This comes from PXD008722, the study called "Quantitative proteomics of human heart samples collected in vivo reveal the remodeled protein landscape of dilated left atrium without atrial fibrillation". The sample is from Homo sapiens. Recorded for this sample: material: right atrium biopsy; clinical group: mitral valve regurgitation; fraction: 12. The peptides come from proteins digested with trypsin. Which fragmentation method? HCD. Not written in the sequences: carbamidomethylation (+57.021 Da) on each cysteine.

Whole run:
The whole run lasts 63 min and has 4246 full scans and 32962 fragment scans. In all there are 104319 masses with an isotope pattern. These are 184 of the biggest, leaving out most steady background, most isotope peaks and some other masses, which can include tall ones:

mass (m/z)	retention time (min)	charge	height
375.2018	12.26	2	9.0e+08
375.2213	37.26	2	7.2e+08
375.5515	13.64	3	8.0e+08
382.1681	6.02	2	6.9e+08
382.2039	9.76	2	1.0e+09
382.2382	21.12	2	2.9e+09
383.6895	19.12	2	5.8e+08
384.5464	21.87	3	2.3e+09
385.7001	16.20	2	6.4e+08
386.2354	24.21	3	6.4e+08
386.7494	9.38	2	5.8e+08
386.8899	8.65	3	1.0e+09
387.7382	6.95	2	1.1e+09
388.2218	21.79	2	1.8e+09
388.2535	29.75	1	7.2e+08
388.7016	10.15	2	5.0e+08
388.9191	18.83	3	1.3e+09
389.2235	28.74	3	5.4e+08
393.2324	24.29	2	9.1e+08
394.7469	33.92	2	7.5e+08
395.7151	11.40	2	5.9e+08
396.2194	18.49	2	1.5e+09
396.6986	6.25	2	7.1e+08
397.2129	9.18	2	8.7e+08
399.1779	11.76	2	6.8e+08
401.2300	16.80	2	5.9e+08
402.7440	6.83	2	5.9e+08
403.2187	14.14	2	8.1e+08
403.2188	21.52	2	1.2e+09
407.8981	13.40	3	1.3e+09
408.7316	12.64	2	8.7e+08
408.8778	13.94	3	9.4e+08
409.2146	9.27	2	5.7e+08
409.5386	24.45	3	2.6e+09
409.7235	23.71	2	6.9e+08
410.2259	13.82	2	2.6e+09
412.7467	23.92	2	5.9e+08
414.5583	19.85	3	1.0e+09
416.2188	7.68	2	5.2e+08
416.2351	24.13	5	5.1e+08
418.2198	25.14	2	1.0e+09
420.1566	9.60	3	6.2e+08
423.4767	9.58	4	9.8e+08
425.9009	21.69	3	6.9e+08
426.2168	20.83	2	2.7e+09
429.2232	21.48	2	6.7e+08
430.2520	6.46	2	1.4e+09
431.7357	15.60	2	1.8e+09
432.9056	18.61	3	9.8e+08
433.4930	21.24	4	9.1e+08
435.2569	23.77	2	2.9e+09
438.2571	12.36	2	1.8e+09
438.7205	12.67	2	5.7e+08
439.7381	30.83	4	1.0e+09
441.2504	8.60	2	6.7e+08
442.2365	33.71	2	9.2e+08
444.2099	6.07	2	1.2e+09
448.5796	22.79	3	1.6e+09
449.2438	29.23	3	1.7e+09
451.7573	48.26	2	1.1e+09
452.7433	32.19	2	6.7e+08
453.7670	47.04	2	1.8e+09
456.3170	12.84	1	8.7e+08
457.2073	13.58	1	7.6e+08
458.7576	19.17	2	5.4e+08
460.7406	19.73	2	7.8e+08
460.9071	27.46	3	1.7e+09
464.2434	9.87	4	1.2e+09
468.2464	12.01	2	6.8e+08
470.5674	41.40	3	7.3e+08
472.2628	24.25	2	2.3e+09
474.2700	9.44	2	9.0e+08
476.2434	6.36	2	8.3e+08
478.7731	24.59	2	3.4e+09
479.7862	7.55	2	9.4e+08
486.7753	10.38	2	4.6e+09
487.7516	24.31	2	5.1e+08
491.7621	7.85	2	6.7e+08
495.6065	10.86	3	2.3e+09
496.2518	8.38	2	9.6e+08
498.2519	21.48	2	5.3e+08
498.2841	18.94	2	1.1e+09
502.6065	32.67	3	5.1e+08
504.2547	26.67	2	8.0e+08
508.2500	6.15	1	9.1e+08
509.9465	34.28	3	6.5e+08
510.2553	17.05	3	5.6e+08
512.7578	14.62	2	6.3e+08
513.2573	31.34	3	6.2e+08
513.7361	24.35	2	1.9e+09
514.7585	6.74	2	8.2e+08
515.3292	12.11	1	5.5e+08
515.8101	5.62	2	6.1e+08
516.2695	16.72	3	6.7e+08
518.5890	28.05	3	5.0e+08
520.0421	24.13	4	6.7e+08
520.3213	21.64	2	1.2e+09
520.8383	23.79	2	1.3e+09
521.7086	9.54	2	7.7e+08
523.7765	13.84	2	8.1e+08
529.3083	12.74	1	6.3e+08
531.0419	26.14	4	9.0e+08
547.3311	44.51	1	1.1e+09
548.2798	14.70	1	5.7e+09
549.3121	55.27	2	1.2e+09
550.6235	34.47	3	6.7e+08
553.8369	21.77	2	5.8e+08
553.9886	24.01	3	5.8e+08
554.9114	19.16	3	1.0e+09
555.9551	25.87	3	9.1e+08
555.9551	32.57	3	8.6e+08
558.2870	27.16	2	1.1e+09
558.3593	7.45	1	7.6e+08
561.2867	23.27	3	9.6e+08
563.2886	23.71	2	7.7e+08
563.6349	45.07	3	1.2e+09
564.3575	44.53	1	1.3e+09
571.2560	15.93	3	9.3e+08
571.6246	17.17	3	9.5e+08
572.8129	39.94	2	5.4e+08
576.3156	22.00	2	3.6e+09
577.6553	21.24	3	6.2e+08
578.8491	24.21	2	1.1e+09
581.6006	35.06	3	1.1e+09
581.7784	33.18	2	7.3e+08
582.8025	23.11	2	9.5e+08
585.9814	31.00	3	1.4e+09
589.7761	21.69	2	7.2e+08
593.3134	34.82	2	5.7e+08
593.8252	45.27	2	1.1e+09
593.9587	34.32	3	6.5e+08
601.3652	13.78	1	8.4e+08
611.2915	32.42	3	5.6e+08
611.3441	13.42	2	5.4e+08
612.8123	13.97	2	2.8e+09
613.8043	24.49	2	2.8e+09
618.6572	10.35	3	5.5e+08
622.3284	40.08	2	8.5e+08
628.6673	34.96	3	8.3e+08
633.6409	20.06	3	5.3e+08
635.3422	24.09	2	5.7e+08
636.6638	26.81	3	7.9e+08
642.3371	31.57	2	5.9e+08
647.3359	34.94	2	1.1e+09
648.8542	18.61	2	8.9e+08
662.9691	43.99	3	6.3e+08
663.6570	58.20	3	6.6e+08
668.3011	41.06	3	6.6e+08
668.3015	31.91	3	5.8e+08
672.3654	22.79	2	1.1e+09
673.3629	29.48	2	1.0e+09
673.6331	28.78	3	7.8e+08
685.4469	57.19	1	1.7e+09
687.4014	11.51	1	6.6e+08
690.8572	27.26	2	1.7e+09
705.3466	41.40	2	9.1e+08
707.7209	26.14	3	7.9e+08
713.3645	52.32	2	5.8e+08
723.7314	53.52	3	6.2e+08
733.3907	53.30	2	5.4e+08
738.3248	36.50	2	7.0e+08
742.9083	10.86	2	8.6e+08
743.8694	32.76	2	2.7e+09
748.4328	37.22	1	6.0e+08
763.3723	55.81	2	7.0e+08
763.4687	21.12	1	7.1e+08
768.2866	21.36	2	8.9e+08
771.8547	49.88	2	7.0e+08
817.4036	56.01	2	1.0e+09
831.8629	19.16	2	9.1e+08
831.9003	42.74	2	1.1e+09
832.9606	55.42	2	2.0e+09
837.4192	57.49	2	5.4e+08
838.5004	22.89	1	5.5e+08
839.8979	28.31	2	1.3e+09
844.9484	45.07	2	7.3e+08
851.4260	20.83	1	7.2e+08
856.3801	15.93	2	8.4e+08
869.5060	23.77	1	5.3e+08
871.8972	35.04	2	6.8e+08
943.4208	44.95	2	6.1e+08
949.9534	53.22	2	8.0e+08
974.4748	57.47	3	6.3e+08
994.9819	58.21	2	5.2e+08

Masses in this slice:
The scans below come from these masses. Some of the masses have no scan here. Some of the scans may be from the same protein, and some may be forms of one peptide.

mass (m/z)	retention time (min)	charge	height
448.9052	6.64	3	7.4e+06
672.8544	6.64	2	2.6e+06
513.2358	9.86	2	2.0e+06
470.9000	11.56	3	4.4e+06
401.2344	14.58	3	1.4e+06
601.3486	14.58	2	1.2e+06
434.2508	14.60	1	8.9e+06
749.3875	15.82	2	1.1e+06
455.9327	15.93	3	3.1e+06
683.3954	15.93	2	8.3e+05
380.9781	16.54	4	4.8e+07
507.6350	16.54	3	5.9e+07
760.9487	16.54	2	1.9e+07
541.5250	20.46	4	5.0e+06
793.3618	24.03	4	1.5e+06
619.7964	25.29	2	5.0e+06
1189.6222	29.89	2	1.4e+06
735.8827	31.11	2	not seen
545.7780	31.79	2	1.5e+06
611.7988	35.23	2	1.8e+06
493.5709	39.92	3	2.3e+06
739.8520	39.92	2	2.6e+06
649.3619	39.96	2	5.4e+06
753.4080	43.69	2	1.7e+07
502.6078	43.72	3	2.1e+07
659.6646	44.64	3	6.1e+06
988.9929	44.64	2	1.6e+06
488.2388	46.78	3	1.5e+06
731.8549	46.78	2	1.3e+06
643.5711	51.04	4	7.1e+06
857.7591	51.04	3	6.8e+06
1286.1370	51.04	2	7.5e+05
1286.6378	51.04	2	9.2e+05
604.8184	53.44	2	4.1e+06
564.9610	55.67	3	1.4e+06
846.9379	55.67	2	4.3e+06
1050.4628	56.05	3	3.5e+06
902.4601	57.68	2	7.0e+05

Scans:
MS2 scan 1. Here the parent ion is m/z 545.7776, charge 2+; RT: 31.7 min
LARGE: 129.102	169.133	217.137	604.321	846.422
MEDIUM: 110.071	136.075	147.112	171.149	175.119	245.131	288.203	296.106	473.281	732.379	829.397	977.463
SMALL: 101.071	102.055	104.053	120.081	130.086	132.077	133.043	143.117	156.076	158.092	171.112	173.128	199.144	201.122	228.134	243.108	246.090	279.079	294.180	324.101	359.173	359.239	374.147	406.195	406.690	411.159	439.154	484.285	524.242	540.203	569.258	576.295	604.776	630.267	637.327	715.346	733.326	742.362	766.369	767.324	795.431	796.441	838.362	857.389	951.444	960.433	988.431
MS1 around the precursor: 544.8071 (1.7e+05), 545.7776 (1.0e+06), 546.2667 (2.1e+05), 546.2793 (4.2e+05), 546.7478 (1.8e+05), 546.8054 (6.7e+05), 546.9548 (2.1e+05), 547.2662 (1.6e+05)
What each peak is: {"y7": 846.42, "a2": 217.14, "y5": 604.32, "y6": 732.38, "y4": 473.28, "y8": 977.46, "y7-NH3": 829.40, "b2": 245.13, "y2": 288.20, "internal-NQ": 243.11, "immonium M": 104.05, "y3": 359.24, "y8-NH3": 960.43, "immonium Q": 101.07, "y6-NH3": 715.35, "internal-MN": 246.09, "b3": 359.17, "internal-MNQ": 374.15}
What it could be:
1. LMNQMNARL, 0.99

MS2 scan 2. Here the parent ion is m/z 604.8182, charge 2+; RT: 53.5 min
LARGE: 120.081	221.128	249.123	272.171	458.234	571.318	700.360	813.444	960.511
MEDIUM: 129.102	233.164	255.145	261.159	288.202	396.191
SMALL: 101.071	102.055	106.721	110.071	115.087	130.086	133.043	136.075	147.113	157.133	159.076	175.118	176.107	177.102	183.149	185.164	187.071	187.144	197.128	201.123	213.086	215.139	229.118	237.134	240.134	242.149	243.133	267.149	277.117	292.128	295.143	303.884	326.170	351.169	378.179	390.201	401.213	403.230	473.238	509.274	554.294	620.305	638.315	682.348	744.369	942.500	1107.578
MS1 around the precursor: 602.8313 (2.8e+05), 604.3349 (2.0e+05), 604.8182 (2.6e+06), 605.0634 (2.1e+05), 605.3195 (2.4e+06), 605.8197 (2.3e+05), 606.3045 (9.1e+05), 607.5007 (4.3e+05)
What each peak is: {"a2": 221.13, "y8": 960.51, "y6": 700.36, "b2": 249.12, "y7": 813.44, "immonium F": 120.08, "y2": 272.17, "y5": 571.32, "y4": 458.23, "internal-FL-CO": 233.16, "b3": 396.19, "y2-NH3": 255.15, "internal-FL": 261.16, "immonium E": 102.06, "y1": 175.12, "y6-H2O": 682.35, "internal-FLE": 390.20, "internal-LE-CO": 215.14, "internal-LE": 243.13, "internal-FF-CO": 267.15, "internal-FF": 295.14, "internal-GE": 187.07, "b4": 509.27, "y3": 401.21, "b5-H2O": 620.31, "b3-H2O": 378.18, "y9": 1107.58, "b5": 638.32, "y8-H2O": 942.50, "internal-GE-CO": 159.08, "y9²⁺": 554.29}
What it could be:
1. TFFLEIGEPR, 0.99

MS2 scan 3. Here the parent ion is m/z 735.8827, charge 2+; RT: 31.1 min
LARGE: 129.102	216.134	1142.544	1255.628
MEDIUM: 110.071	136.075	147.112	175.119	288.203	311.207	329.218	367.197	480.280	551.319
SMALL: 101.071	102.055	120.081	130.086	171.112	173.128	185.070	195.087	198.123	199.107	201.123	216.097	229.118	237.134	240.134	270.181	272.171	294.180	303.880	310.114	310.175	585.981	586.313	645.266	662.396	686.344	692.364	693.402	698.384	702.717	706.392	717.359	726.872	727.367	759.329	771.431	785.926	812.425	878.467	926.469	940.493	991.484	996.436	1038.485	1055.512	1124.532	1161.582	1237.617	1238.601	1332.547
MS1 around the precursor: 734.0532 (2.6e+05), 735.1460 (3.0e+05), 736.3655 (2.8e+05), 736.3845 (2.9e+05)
What each peak is: {"y1-H2O": 129.10, "y10": 1142.54, "y11": 1255.63, "b2": 216.13, "y3": 367.20, "b3": 329.22, "immonium Y": 136.08, "b3-H2O": 311.21, "y4": 480.28, "y1": 147.11, "y5": 551.32, "y9": 1055.51, "y8": 926.47, "internal-LS": 201.12, "y7": 812.43, "y1-NH3": 130.09, "b2-H2O": 198.12, "y12²⁺": 692.36, "b11": 1161.58, "y2": 310.18, "internal-LG": 171.11, "y6": 698.38, "y11-NH3": 1238.60, "prec-NH3²⁺": 727.37, "internal-LS-CO": 173.13, "y10-H2O": 1124.53, "immonium F": 120.08, "y9-NH3": 1038.49, "b9": 991.48, "y11-H2O": 1237.62, "b2-NH3": 199.11, "prec-H2O²⁺": 726.87}
What it could be:
1. SKLSQ[Deamidated]NNFALGYK, 0.95

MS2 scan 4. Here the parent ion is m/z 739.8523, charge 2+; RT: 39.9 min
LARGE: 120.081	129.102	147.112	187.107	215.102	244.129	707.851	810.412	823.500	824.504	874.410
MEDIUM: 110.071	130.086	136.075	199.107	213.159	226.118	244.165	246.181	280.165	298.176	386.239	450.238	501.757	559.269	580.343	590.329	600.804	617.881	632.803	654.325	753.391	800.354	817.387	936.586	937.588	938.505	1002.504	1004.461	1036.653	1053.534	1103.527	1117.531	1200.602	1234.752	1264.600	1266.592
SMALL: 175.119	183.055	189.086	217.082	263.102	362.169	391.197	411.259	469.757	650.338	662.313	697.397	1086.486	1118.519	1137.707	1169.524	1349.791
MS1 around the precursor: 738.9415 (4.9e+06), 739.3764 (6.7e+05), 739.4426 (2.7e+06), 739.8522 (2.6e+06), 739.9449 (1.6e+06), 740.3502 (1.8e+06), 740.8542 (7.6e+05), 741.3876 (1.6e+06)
What each peak is: {"y1-H2O": 129.10, "a2": 187.11, "y8": 874.41, "y8-CH4SO": 810.41, "immonium F": 120.08, "prec-CH4SO²⁺": 707.85, "b2": 215.10, "y1": 147.11, "y11²⁺": 632.80, "y10-CH4SO": 1053.53, "y6": 654.33, "y11-CH4SO²⁺": 600.80, "y9²⁺": 501.76, "y9-CH4SO": 938.51, "y9": 1002.50, "y10": 1117.53, "y6-CH4SO": 590.33, "y11": 1264.60, "y7": 817.39, "y11-CH4SO": 1200.60, "immonium Y": 136.08, "y1-NH3": 130.09, "y7-CH4SO": 753.39, "y4-CH4SO": 386.24, "y10²⁺": 559.27, "y2": 246.18, "y4": 450.24, "y9-CH4SO²⁺": 469.76, "b6": 662.31, "b3": 362.17, "internal-FN[Deamidated]K": 391.20, "b10": 1086.49, "b11-CH4SO": 1169.52}
What it could be:
1. DVFN[Deamidated]KGYGFGM[Oxidation]VK, 0.99

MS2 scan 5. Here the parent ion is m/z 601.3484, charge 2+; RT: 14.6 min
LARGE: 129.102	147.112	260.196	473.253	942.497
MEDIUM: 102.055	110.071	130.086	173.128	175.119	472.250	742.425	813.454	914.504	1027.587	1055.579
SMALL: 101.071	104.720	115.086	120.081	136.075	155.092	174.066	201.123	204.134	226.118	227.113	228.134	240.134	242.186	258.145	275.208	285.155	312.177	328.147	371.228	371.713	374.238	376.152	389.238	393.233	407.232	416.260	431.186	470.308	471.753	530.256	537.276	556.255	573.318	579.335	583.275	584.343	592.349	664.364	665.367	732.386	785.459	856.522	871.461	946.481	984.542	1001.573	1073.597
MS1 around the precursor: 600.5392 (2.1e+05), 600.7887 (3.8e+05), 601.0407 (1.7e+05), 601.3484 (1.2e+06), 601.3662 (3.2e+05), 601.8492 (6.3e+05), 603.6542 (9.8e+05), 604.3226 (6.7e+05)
What each peak is: {"b9": 942.50, "y1-H2O": 129.10, "y1": 147.11, "y2": 260.20, "b10": 1055.58, "b8": 813.45, "a9": 914.50, "y1-NH3": 130.09, "a2": 173.13, "b7": 742.43, "a10": 1027.59, "immonium E": 102.06, "b2": 201.12, "a8": 785.46, "y2-H2O": 242.19, "b9²⁺": 471.75, "b8²⁺": 407.23, "y9-NH3": 984.54, "y8-NH3": 871.46, "y7": 732.39, "y9": 1001.57, "y3-H2O": 371.23, "immonium Q": 101.07, "b4": 470.31, "b7²⁺": 371.71, "y3": 389.24}
What it could be:
1. TVIRGSQAELK, 0.99

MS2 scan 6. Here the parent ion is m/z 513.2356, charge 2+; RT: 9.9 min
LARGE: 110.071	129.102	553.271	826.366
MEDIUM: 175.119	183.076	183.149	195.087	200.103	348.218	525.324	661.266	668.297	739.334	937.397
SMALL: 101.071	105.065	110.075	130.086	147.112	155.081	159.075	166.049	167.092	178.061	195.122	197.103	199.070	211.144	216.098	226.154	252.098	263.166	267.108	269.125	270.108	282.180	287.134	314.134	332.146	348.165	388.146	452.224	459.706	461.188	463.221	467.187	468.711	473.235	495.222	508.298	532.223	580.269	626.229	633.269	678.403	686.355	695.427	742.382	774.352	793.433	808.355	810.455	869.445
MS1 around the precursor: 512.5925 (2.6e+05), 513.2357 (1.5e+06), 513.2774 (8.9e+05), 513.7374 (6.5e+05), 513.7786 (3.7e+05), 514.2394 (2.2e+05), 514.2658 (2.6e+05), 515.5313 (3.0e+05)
What each peak is: {"y7": 826.37, "y4": 553.27, "b2": 200.10, "b2-NH3": 183.08, "y6": 739.33, "y5": 668.30, "y1": 175.12, "y8-NH3": 937.40, "y3": 452.22, "internal-QS": 216.10, "y7-H2O": 808.36, "y8-H2O²⁺": 468.71, "b3": 287.13, "b3-H2O": 269.13, "immonium Q": 101.07, "b3-NH3": 270.11, "y2-NH3": 348.17, "internal-SA": 159.08}
What it could be:
1. AQSADTSW[Trp->Kynurenin]R, 0.90

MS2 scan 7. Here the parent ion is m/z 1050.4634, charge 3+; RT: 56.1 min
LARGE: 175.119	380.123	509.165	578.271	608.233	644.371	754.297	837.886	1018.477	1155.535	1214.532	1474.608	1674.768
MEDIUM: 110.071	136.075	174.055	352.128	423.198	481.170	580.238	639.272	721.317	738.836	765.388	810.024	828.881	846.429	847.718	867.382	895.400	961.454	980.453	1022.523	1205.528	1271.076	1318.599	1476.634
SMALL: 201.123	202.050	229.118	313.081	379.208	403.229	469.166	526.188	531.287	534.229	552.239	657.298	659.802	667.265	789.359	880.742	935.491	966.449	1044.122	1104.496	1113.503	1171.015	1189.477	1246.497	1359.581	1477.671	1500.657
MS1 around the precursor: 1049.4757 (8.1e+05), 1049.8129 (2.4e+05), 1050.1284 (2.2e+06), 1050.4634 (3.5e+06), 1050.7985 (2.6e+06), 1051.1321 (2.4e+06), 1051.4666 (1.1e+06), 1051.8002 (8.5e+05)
What each peak is: none
What it could be: not identified

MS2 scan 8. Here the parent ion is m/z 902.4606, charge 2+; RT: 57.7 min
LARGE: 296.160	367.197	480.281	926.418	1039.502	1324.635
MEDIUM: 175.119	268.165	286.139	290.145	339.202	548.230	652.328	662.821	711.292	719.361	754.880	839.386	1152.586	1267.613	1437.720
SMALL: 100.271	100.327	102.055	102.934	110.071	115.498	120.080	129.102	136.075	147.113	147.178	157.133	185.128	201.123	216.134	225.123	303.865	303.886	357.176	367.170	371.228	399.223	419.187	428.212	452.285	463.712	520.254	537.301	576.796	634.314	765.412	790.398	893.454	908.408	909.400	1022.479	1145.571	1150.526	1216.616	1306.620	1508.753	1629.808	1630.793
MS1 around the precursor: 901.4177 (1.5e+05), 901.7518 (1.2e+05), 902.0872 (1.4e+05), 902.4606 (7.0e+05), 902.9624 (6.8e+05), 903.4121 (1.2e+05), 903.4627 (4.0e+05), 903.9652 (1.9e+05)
What each peak is: {"y11": 1324.64, "b4": 367.20, "y7": 926.42, "b3": 296.16, "y8": 1039.50, "b5": 480.28, "y5": 711.29, "y9": 1152.59, "a4": 339.20, "y12": 1437.72, "y1": 175.12, "b7": 652.33, "y10": 1267.61, "y6": 839.39, "y12²⁺": 719.36, "y11²⁺": 662.82, "y2": 290.15, "a3": 268.17, "y13²⁺": 754.88, "y4": 548.23, "internal-LGD": 286.14, "y9²⁺": 576.80, "b6": 537.30, "internal-ALGD": 357.18, "y3": 419.19, "b8": 765.41, "prec-H2O²⁺": 893.45, "y10²⁺": 634.31, "a5": 452.29, "y11-H2O": 1306.62, "internal-LGDI": 399.22, "y14²⁺": 790.40, "y13": 1508.75, "y7-H2O": 908.41, "immonium Y": 136.08, "y8²⁺": 520.25, "internal-LS": 201.12, "y7-NH3": 909.40, "b15": 1629.81, "internal-LA-CO": 157.13, "internal-LA": 185.13, "immonium E": 102.06, "b2": 225.12, "internal-SK": 216.13, "y8-NH3": 1022.48}
What it could be:
1. [Gln->pyro-Glu]-QLAALGDILSKYEEDR, 0.99

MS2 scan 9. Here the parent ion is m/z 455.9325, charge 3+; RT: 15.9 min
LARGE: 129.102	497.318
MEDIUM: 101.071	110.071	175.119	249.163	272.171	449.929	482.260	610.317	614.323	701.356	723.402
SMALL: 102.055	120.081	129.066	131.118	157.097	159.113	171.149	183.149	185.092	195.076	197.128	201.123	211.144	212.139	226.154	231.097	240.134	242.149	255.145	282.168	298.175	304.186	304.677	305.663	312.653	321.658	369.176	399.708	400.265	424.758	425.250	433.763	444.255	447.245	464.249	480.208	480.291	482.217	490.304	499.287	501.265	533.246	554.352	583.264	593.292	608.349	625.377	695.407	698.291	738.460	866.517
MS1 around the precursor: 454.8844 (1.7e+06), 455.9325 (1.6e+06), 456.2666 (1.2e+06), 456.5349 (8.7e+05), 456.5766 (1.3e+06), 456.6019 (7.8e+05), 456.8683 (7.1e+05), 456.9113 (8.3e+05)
What each peak is: {"y4": 497.32, "b5-H2O": 610.32, "y2": 272.17, "prec-H2O³⁺": 449.93, "immonium Q": 101.07, "b4-H2O": 482.26, "y4²⁺": 249.16, "y1": 175.12, "b6-H2O": 723.40, "internal-LQ": 242.15, "y6": 738.46, "y5": 625.38, "y9²⁺": 554.35, "y5-NH3": 608.35, "y8²⁺": 490.30, "internal-EKLQ": 499.29, "y2-NH3": 255.15, "a2": 231.10, "y7²⁺": 433.76, "a1": 102.06, "y3": 400.27, "y7-NH3²⁺": 425.25, "b3-H2O²⁺": 185.09, "internal-PK": 226.15, "y7": 866.52, "b3-H2O": 369.18, "b5-H2O²⁺": 305.66, "y4-NH3": 480.29, "y5-NH3²⁺": 304.68}
What it could be:
1. EEKLQLQPKPR, 0.99

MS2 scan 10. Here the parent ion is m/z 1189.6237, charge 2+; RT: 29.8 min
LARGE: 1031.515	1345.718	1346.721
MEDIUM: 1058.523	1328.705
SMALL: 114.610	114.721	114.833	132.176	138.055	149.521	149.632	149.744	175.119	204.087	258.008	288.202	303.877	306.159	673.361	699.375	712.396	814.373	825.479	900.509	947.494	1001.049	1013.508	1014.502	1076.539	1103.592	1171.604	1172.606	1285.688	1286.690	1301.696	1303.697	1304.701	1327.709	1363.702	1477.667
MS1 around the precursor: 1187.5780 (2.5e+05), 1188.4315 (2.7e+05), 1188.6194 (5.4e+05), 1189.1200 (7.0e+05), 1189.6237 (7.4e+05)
What each peak is: none
What it could be: unassigned

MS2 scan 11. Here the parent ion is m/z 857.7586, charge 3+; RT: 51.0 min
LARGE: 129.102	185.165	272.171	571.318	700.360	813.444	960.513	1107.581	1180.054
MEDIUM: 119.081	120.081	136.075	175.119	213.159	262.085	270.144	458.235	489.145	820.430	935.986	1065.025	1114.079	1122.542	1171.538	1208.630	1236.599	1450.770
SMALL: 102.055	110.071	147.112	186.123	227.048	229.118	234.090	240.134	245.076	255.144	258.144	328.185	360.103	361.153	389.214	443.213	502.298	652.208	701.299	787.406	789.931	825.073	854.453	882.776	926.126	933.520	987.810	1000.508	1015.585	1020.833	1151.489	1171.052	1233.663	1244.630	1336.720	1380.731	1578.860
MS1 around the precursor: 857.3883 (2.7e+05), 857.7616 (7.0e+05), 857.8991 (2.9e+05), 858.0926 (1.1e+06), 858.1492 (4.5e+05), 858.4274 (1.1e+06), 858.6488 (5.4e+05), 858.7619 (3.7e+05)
Relative to scan 2, the neutral mass is about 1362.63 Da heavier. Recurring here: scan 2's y1, y2, y4, y5, y6, y7, y8 and y9.
What each peak is: {"a2": 185.17, "y2": 272.17, "y19²⁺": 1180.05, "y7": 813.44, "y6": 700.36, "y5": 571.32, "y8": 960.51, "y9": 1107.58, "y4": 458.24, "y10": 1208.63, "b2": 213.16, "y19-NH3²⁺": 1171.54, "immonium F": 120.08, "y1": 175.12, "y15²⁺": 935.99, "y12": 1450.77, "y18²⁺": 1122.54, "internal-DDEE": 489.15, "y17²⁺": 1065.03, "immonium Y": 136.08, "y20²⁺": 1236.60, "internal-DDE": 360.10, "y16²⁺": 1000.51, "internal-DE": 245.08, "y2-NH3": 255.14, "y13²⁺": 789.93, "y14²⁺": 854.45, "y11": 1336.72, "b3": 328.19, "immonium E": 102.06, "y19-H2O²⁺": 1171.05, "b4": 443.21, "y13": 1578.86, "internal-EK": 258.14, "b6": 701.30, "internal-EK-H2O": 240.13, "internal-ID": 229.12}
What it could be:
1. VIDDEEYEKNKTFFLEIGEPR, 0.99

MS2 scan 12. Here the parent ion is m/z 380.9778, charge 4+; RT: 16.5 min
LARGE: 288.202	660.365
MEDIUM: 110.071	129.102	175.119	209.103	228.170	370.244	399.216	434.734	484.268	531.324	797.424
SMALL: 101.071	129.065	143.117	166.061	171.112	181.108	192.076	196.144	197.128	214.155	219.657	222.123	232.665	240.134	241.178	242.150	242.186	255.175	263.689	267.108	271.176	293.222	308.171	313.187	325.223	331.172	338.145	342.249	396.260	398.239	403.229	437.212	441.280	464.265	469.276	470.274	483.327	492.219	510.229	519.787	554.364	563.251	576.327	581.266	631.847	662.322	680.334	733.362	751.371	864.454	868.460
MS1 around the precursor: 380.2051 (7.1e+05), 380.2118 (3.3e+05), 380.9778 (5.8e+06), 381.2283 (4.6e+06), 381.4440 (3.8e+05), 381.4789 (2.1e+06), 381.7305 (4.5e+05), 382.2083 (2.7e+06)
What each peak is: {"y2": 288.20, "y5": 660.37, "y6²⁺": 399.22, "y7²⁺": 434.73, "immonium H": 110.07, "y8²⁺": 484.27, "y4": 531.32, "internal-AH": 209.10, "b3": 370.24, "y1": 175.12, "y6": 797.42, "y9²⁺": 519.79, "internal-KQLA": 441.28, "internal-HEKD": 510.23, "y7": 868.46, "internal-AV-CO": 143.12, "b2": 242.19, "internal-AHE": 338.15, "b4": 483.33, "a3": 342.25, "internal-VAH": 308.17, "internal-HE": 267.11, "y3": 403.23, "immonium Q": 101.07, "internal-AH-CO": 181.11, "internal-AV": 171.11, "b5": 554.36, "y10²⁺": 576.33, "internal-QL": 242.15, "y2-NH3": 271.18, "y11-NH3²⁺": 631.85, "internal-QL-CO": 214.16, "internal-QLA": 313.19, "internal-VAHE": 437.21}
What it could be:
1. LKQLAVAHEKDIR, 0.99

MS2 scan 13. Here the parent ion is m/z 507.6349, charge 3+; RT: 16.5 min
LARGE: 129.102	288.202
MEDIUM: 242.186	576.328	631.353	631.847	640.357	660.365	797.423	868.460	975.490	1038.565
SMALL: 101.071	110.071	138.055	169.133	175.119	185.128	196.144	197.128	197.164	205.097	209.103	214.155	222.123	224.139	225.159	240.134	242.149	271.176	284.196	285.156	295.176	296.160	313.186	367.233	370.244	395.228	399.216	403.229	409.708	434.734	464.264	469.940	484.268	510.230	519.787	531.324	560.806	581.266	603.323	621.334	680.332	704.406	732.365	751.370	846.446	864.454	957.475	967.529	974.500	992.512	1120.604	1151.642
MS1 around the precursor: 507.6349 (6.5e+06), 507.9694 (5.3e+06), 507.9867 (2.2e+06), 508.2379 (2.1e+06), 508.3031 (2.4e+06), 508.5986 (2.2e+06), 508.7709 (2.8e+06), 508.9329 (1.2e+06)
The same neutral mass as scan 12, at another charge and at about the same time. Shared peaks include that scan's y5, y6, y6²⁺, y7, y7²⁺, y8²⁺, y9²⁺ and y10²⁺.
What each peak is: {"y2": 288.20, "y11-NH3²⁺": 631.85, "y7": 868.46, "y6": 797.42, "y9": 1038.57, "y11²⁺": 640.36, "y5": 660.37, "y10²⁺": 576.33, "b2": 242.19, "y11-H2O²⁺": 631.35, "immonium H": 110.07, "y9²⁺": 519.79, "y8": 967.53, "y1": 175.12, "b3": 370.24, "y4": 531.32, "internal-QL-CO": 214.16, "internal-QL": 242.15, "internal-QLA": 313.19, "y6²⁺": 399.22, "y7²⁺": 434.73, "y12³⁺": 469.94, "y8²⁺": 484.27, "y12²⁺": 704.41, "internal-HEKD": 510.23, "internal-LA": 185.13, "y3": 403.23, "immonium Q": 101.07, "b2-NH3": 225.16, "y10": 1151.64, "y2-NH3": 271.18, "internal-AH": 209.10, "internal-LAV": 284.20}
What it could be:
1. LKQLAVAHEKDIR, 0.99

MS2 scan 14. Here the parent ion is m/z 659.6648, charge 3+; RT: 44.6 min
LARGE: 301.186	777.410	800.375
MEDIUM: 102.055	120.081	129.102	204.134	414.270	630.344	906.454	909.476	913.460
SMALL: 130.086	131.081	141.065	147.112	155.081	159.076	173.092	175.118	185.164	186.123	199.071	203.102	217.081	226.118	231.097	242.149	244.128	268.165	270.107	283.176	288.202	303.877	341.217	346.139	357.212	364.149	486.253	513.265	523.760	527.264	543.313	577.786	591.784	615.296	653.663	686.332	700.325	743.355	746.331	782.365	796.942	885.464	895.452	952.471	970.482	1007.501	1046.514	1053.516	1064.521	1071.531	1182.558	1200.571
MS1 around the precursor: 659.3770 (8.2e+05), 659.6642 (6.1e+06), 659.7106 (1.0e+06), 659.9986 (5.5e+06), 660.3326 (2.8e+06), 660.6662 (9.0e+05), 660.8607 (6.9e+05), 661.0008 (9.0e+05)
What each peak is: {"y3": 301.19, "b8": 800.38, "y7": 777.41, "y6": 630.34, "immonium F": 120.08, "y1-H2O": 129.10, "b9": 913.46, "y2": 204.13, "y4": 414.27, "y8": 906.45, "immonium E": 102.06, "b10": 970.48, "y1": 147.11, "y10": 1064.52, "internal-LPG": 268.17, "b12": 1200.57, "y5": 543.31, "b11-H2O": 1053.52, "y10-H2O": 1046.51, "b6": 686.33, "y3-H2O": 283.18, "b12-H2O²⁺": 591.78, "b5": 615.30, "b15²⁺": 782.37, "y10-H2O²⁺": 523.76, "internal-EFS": 364.15, "b4": 486.25, "b2": 244.13, "internal-TE": 231.10, "internal-GT-H2O": 141.07, "b11": 1071.53, "y9": 1007.50, "internal-EFS-H2O": 346.14, "internal-SE": 217.08, "a9": 885.46, "internal-PG": 155.08, "y2-H2O": 186.12, "b12-H2O": 1182.56, "internal-TE-CO": 203.10, "b2-H2O": 226.12, "internal-GT": 159.08, "b7": 743.36, "internal-GT-CO": 131.08, "y1-NH3": 130.09, "b10-H2O": 952.47, "b3": 357.21, "b9-H2O": 895.45, "internal-SE-H2O": 199.07, "b11-H2O²⁺": 527.26, "prec-H2O³⁺": 653.66}
What it could be:
1. KDLEEAGGLGTEFSELPGK, 0.99

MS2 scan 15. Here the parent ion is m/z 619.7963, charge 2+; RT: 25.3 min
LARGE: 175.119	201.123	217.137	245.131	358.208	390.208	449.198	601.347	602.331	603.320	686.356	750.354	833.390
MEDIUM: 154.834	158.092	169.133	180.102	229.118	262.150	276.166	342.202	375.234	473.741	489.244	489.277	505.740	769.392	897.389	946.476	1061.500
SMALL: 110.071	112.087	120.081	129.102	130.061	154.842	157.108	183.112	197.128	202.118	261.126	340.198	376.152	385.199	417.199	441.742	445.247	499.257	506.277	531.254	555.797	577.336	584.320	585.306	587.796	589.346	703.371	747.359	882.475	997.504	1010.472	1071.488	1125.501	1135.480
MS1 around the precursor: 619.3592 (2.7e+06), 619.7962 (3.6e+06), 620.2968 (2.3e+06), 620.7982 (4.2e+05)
What each peak is: {"y1": 175.12, "y6": 750.35, "y6-CH4SO": 686.36, "y5": 603.32, "y7-CH4SO": 833.39, "y3": 390.21, "a2": 201.12, "y7²⁺": 449.20, "b2": 229.12, "y8-CH4SO²⁺": 473.74, "y1-NH3": 158.09, "y7": 897.39, "y4": 489.28, "b3": 342.20, "y8-CH4SO": 946.48, "y9-CH4SO": 1061.50, "y2": 276.17, "y8²⁺": 505.74, "y7-CH4SO²⁺": 417.20, "immonium R-NH3": 112.09, "y5-H2O": 585.31, "y9": 1125.50, "prec-CH4SO²⁺": 587.80, "internal-DLM[Oxidation]": 376.15, "y8": 1010.47, "y1-H2O": 157.11}
What it could be:
1. LDLM[Oxidation]M[Oxidation]NVNTR, 0.99

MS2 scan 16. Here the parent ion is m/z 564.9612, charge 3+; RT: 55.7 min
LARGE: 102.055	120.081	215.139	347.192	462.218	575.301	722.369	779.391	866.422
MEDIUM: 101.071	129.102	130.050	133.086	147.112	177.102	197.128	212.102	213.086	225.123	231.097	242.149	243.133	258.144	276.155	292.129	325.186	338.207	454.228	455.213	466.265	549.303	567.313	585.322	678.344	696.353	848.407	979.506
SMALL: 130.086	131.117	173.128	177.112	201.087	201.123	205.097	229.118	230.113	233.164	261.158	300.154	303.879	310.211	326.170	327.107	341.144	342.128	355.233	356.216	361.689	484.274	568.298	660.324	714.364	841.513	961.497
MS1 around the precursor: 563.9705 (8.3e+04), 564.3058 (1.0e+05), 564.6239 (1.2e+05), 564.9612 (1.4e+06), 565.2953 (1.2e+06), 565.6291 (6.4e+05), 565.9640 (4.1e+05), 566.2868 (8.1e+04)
What each peak is: {"y8": 866.42, "immonium F": 120.08, "y7": 779.39, "y5": 575.30, "y4": 462.22, "y3": 347.19, "y6": 722.37, "a2": 215.14, "a1": 102.06, "internal-LQ": 242.15, "y9": 979.51, "b2": 243.13, "y1-H2O": 129.10, "b5-H2O": 567.31, "y1": 147.11, "internal-GF-CO": 177.10, "b6-H2O": 696.35, "y2": 276.16, "b2-H2O": 225.12, "internal-TE": 231.10, "b3-H2O": 338.21, "internal-QT-H2O": 212.10, "y2-H2O": 258.14, "immonium Q": 101.07, "internal-TE-H2O": 213.09, "b5": 585.32, "internal-SGF": 292.13, "y8-H2O": 848.41, "b4-H2O": 466.27, "b5-NH3": 568.30, "y1-NH3": 130.09, "b6": 714.36, "internal-LDA": 300.15, "internal-LLQ": 355.23, "b4": 484.27, "internal-QT": 230.11, "internal-AQ[Deamidated]": 201.09, "y12-H2O²⁺": 660.32, "internal-GF": 205.10, "internal-LS": 201.12, "internal-LS-CO": 173.13, "y6²⁺": 361.69, "internal-LD": 229.12, "y9-H2O": 961.50, "internal-FL-CO": 233.16, "internal-FL": 261.16, "b3": 356.22}
What it could be:
1. ELLQTELSGFLDAQ[Deamidated]K, 0.99

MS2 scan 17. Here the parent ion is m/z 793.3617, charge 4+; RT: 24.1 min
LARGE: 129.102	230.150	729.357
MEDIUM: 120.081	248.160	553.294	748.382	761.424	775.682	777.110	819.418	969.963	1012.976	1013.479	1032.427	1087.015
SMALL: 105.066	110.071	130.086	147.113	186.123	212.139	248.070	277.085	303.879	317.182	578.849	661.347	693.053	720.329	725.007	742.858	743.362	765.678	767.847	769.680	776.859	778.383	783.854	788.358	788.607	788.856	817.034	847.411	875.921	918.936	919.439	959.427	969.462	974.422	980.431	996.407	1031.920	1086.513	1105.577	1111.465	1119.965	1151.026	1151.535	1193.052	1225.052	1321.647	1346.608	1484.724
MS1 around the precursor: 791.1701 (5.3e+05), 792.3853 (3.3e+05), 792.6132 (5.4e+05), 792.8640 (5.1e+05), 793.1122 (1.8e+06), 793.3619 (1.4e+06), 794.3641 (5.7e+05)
What each peak is: {"y1-H2O": 129.10, "b2": 230.15, "y20²⁺+i": 1013.48, "y8": 819.42, "y2": 248.16, "y11²⁺": 553.29, "y7": 748.38, "y19²⁺+i": 969.96, "y20²⁺": 1012.98, "immonium F": 120.08, "y21²⁺+i": 1087.02, "b19²⁺+i": 1032.43, "y18²⁺+i": 919.44, "y1": 147.11, "b7": 720.33, "b2-H2O": 212.14, "y19²⁺": 969.46, "y15²⁺": 778.38, "y6": 661.35, "prec-NH3⁴⁺+i": 788.61, "y22²⁺+i": 1151.54, "immonium H": 110.07, "prec-NH3⁴⁺+2i": 788.86, "b3": 317.18, "b9": 996.41, "y18²⁺": 918.94, "y21²⁺": 1086.51, "b18²⁺": 974.42, "y14": 1484.72, "prec-NH3⁴⁺": 788.36, "b19²⁺": 1031.92, "y1-NH3": 130.09, "y13": 1321.65, "y11": 1105.58, "y14²⁺+i": 743.36, "y22²⁺": 1151.03, "y14²⁺": 742.86}
What it could be:
1. TKSCSGVM[Oxidation]EFSTSGHAYTDTGKASGNLETK as its M+3 isotope, 0.99

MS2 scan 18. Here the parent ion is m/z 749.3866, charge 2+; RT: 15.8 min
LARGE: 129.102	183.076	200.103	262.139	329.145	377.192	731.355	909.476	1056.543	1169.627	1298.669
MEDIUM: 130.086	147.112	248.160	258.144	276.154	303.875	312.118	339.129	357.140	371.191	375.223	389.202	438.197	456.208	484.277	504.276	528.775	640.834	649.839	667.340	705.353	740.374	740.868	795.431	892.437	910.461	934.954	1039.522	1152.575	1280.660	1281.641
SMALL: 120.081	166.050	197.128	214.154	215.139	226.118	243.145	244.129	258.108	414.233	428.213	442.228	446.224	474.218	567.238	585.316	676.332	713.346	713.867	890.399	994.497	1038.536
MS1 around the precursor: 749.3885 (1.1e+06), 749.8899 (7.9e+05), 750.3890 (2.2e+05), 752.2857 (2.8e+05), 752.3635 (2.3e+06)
What each peak is: {"b2": 200.10, "b3": 329.15, "y8": 1056.54, "y1-H2O": 129.10, "y10": 1298.67, "b2-NH3": 183.08, "y7": 909.48, "y9": 1169.63, "y2": 262.14, "y1": 147.11, "y5": 667.34, "internal-QEI": 371.19, "y6": 795.43, "prec-NH3²⁺": 740.87, "y11-NH3²⁺": 705.35, "y10²⁺": 649.84, "y8-NH3": 1039.52, "b3-NH3": 312.12, "y1-NH3": 130.09, "y4": 504.28, "prec-H2O²⁺": 740.37, "y10-H2O": 1280.66, "y10-NH3": 1281.64, "y8²⁺": 528.78, "y10-H2O²⁺": 640.83, "b4": 442.23, "b8": 994.50, "y8-H2O": 1038.54, "immonium F": 120.08, "y9²⁺": 585.32, "b11²⁺": 676.33, "y11²⁺": 713.87, "internal-NK": 243.15, "y2-H2O": 244.13, "internal-QE": 258.11, "a4": 414.23}
What it could be:
1. AQEIFNKYNKDK, 0.99

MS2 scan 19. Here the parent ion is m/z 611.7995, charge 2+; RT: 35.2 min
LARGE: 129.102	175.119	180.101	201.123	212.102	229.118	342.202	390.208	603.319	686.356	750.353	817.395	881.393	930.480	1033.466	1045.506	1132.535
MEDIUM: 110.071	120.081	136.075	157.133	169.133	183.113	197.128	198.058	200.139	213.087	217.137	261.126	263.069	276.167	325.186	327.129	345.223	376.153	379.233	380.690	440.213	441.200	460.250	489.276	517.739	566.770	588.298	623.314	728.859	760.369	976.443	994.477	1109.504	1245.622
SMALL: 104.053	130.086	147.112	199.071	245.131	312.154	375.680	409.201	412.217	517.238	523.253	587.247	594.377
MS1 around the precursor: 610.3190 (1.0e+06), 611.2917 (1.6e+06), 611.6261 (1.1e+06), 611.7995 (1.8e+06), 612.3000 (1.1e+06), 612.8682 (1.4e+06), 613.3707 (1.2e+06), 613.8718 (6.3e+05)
Against scan 15, the neutral mass is about 15.99 Da lighter. Shared peaks include scan 15's b2, b3, y1, y2, y3, y4, y5 and y6. Moved by the same mass, divided by the ion's charge: that scan's y7 to 881.39, y7²⁺ to 441.20, y8 to 994.48, y9 to 1109.50.
What each peak is: {"y6": 750.35, "y7-CH4SO": 817.40, "y6-CH4SO": 686.36, "y5": 603.32, "b2": 229.12, "y7": 881.39, "y3": 390.21, "a2": 201.12, "y1": 175.12, "b3": 342.20, "y8-CH4SO": 930.48, "y9-CH4SO": 1045.51, "y4": 489.28, "y9": 1109.50, "y8": 994.48, "y7²⁺": 441.20, "y2": 276.17, "immonium M": 104.05, "y6²⁺": 375.68, "y7-CH4SO²⁺": 409.20}
What it could be:
1. LDLMM[Oxidation]NVNTR, 0.99

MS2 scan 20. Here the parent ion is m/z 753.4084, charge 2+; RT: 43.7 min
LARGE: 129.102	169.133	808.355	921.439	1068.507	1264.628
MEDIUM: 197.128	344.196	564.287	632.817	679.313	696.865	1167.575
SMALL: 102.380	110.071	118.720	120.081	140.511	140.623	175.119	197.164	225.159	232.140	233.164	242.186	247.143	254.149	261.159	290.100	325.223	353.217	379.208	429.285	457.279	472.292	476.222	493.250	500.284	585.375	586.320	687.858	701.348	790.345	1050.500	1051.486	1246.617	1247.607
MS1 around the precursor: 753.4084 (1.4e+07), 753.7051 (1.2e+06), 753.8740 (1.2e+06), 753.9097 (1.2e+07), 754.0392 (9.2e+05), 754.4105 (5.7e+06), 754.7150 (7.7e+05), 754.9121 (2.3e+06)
What each peak is: {"y11": 1264.63, "y9": 1068.51, "y7": 808.36, "internal-PV-CO": 169.13, "y8": 921.44, "internal-PV": 197.13, "y5": 564.29, "internal-PVF": 344.20, "y10": 1167.58, "y6": 679.31, "y11²⁺": 632.82, "y12²⁺": 696.87, "b2": 242.19, "internal-FI-CO": 233.16, "internal-PVFI": 457.28, "immonium F": 120.08, "y1": 175.12, "y4": 493.25, "y11-NH3": 1247.61, "internal-KPV": 325.22, "y7-H2O": 790.35, "internal-PVFIE": 586.32, "internal-PVFIED": 701.35, "y3": 379.21, "y9-NH3": 1051.49, "y12-H2O²⁺": 687.86, "y11-H2O": 1246.62, "b5": 585.38, "internal-FI": 261.16, "internal-KPVF": 472.29, "y4-NH3": 476.22, "y9-H2O": 1050.50, "y2": 232.14, "internal-VF": 247.14, "b2-NH3": 225.16}
What it could be:
1. IKPVFIEDANFGR, 0.99

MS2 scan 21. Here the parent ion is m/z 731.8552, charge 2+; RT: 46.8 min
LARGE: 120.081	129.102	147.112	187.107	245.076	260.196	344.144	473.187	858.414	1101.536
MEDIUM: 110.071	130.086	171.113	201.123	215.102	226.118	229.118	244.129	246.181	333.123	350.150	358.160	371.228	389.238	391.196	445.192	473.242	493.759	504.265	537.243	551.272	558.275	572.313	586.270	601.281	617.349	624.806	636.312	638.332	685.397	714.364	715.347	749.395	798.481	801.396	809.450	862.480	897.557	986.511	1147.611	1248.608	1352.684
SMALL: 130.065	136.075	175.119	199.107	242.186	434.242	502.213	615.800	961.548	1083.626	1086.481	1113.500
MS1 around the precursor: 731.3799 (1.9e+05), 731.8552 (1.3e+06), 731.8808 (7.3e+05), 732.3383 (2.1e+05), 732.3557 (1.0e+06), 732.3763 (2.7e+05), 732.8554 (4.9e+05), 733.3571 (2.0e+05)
Relative to scan 4, this peptide measures about 15.99 Da lighter. Shared peaks include scan 4's b2, b10, y1 and y2. Moved by the same mass: that scan's y4 to 434.24, y6 to 638.33, y7 to 801.40, y8 to 858.41, y9 to 986.51.
What each peak is: {"y8": 858.41, "immonium F": 120.08, "y1-H2O": 129.10, "a2": 187.11, "y10": 1101.54, "y1": 147.11, "b2": 215.10, "y1-NH3": 130.09, "y11²⁺": 624.81, "y6": 638.33, "y10²⁺": 551.27, "y9²⁺": 493.76, "y9": 986.51, "y11": 1248.61, "internal-FN[Deamidated]K": 391.20, "y2": 246.18, "y7": 801.40, "immonium Y": 136.08, "y4": 434.24, "b10": 1086.48}
What it could be:
1. DVFN[Deamidated]KGYGFGMVK, 0.99

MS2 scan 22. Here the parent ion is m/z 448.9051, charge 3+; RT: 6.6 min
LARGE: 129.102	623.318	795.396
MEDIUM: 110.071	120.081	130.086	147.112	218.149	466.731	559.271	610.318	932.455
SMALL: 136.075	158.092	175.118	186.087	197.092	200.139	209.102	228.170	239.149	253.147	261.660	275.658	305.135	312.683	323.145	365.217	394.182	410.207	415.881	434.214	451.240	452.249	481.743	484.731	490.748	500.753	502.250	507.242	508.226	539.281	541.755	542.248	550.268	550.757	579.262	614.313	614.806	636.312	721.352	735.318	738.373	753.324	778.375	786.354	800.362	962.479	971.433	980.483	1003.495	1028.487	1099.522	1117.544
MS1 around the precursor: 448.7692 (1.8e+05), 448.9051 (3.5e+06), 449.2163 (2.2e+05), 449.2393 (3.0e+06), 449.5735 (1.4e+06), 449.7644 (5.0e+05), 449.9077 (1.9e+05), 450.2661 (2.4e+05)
What each peak is: {"y1-H2O": 129.10, "y12²⁺": 623.32, "y8": 795.40, "y11²⁺": 559.27, "y9²⁺": 466.73, "immonium F": 120.08, "y1": 147.11, "y1-NH3": 130.09, "immonium H": 110.07, "y6": 610.32, "y2": 218.15, "y9": 932.46, "y12-NH3²⁺": 614.81, "y11-NH3²⁺": 550.76, "y5": 539.28, "internal-NAH": 323.15, "y10²⁺": 502.25, "y4": 452.25, "y3": 365.22, "internal-KNAH": 451.24, "y11-H2O": 1099.52, "y10": 1003.50, "internal-NA": 186.09, "internal-AH": 209.10, "y7": 738.37, "y7-NH3": 721.35, "y11-H2O²⁺": 550.27, "y12³⁺": 415.88, "y2-H2O": 200.14, "y12-H2O²⁺": 614.31, "b10": 980.48, "internal-NA-CO": 158.09, "b2": 228.17, "b10-H2O²⁺": 481.74, "b5²⁺": 275.66, "y11": 1117.54, "internal-AHGQ": 394.18, "b10²⁺": 490.75, "b10-H2O": 962.48, "y8-NH3": 778.38}
What it could be:
1. VKNAHGQASSFAK, 0.99

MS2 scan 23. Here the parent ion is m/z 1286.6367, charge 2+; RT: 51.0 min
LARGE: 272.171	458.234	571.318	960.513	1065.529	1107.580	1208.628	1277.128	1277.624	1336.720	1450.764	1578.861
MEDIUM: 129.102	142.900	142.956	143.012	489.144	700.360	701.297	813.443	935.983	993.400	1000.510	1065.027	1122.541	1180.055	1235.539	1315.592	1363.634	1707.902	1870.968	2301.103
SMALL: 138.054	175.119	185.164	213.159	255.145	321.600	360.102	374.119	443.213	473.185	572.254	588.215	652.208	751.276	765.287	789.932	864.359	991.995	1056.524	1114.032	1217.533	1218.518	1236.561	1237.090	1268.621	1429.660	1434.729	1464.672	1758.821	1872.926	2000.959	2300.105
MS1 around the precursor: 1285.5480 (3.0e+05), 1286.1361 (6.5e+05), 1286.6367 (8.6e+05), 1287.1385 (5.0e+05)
What each peak is: {"y2": 272.17, "prec-NH3²⁺": 1277.62, "y12": 1450.76, "y10": 1208.63, "y5": 571.32, "y13": 1578.86, "y11": 1336.72, "y17²⁺+i": 1065.53, "y9": 1107.58, "y4": 458.23, "prec-H2O²⁺": 1277.13, "y8": 960.51, "y18²⁺": 1122.54, "y17²⁺": 1065.03, "y6": 700.36, "y14": 1707.90, "y7": 813.44, "y15²⁺": 935.98, "y19²⁺": 1180.06, "b6": 701.30, "b11": 1363.63, "internal-DDEE": 489.14, "b10": 1235.54, "y16²⁺": 1000.51, "b19+i": 2301.10, "y15": 1870.97, "b8": 993.40, "y1": 175.12, "b7": 864.36, "b16": 2000.96, "b5": 572.25, "y17-NH3²⁺": 1056.52, "a2": 185.16, "y2-NH3": 255.15, "b10-NH3": 1218.52, "b19": 2300.11, "y13²⁺": 789.93, "b14": 1758.82, "internal-DDE": 360.10, "y16-NH3²⁺": 992.00, "b12": 1464.67, "y18-NH3²⁺": 1114.03, "b4": 443.21, "b2": 213.16, "internal-DEE": 374.12, "b10-H2O": 1217.53, "internal-IDDE": 473.19}
What it could be:
1. VIDDEEYEKNKTFFLEIGEPR as its M+1 isotope, 0.99

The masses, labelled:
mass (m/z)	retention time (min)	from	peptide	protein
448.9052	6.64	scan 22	VKNAHGQASSFAK	MYOM3
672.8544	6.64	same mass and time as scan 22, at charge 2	VKNAHGQASSFAK	MYOM3
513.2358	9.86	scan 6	AQSADTSW[Trp->Kynurenin]R	NES
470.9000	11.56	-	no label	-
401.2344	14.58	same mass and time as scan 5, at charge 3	TVIRGSQAELK	RNF181
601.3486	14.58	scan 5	TVIRGSQAELK	RNF181
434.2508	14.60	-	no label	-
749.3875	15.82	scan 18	AQEIFNKYNKDK	CACNA2D1
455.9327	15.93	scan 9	EEKLQLQPKPR	HSDL2
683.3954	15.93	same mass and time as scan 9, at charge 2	EEKLQLQPKPR	HSDL2
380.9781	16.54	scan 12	LKQLAVAHEKDIR	ETFDH
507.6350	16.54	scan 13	LKQLAVAHEKDIR	ETFDH
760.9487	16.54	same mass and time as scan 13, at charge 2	LKQLAVAHEKDIR	ETFDH
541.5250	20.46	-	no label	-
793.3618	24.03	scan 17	TKSCSGVM[Oxidation]EFSTSGHAYTDTGKASGNLETK as its M+3 isotope	VDAC3
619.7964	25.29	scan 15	LDLM[Oxidation]M[Oxidation]NVNTR	HSDL2
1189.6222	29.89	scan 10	no label	-
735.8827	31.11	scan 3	SKLSQ[Deamidated]NNFALGYK	VDAC3 (or a close relative)
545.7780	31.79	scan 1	LMNQMNARL	HSDL2
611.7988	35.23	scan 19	LDLMM[Oxidation]NVNTR	HSDL2
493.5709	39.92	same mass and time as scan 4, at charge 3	DVFN[Deamidated]KGYGFGM[Oxidation]VK	VDAC3 (or a close relative)
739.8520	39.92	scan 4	DVFN[Deamidated]KGYGFGM[Oxidation]VK	VDAC3 (or a close relative)
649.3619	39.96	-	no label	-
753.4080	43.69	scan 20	IKPVFIEDANFGR	CACNA2D1
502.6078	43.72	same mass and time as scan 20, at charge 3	IKPVFIEDANFGR	CACNA2D1
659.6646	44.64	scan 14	KDLEEAGGLGTEFSELPGK	NES
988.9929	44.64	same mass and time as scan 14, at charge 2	KDLEEAGGLGTEFSELPGK	NES
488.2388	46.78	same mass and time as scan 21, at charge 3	DVFN[Deamidated]KGYGFGMVK	VDAC3 (or a close relative)
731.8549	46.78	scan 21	DVFN[Deamidated]KGYGFGMVK	VDAC3 (or a close relative)
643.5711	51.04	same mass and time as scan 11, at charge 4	VIDDEEYEKNKTFFLEIGEPR	SLC8A1
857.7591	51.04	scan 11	VIDDEEYEKNKTFFLEIGEPR	SLC8A1
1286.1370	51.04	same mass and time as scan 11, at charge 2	VIDDEEYEKNKTFFLEIGEPR	SLC8A1
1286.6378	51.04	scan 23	VIDDEEYEKNKTFFLEIGEPR as its M+1 isotope	SLC8A1
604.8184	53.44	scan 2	TFFLEIGEPR	SLC8A1
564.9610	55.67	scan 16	ELLQTELSGFLDAQ[Deamidated]K	S100A1
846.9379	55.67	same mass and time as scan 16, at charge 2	ELLQTELSGFLDAQ[Deamidated]K	S100A1
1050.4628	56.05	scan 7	no label	-
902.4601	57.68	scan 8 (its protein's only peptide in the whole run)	[Gln->pyro-Glu]-QLAALGDILSKYEEDR	ARHGEF11 (rests on one peptide)

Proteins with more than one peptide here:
- Scans 1, 9, 15 and 19: 3 peptides of Hydroxysteroid dehydrogenase-like protein 2 (HSDL2, Q6YN16). These scans cover residues 118-127, 296-306 and 410-418 of its 418 residues.
- Scans 2, 11 and 23: 2 peptides of Sodium/calcium exchanger 1 (SLC8A1, P32418). These scans cover residues 610-630 of its 973 residues.
- Scans 3, 4, 17 and 21: 3 peptides of Isoform 2 of Non-selective voltage-gated ion channel VDAC3 (VDAC3, Q9Y277-2). These scans cover residues 16-28, 33-62 and 163-175 of its 284 residues. 2 of the peptides could also come from a close relative.
- Scans 6 and 14: 2 peptides of Nestin (NES, P48681). These scans cover residues 45-53 and 1142-1160 of its 1621 residues.
- Scans 18 and 20: 2 peptides of Voltage-dependent calcium channel subunit alpha-2/delta-1 (CACNA2D1, P54289). These scans cover residues 145-157 and 369-380 of its 1103 residues.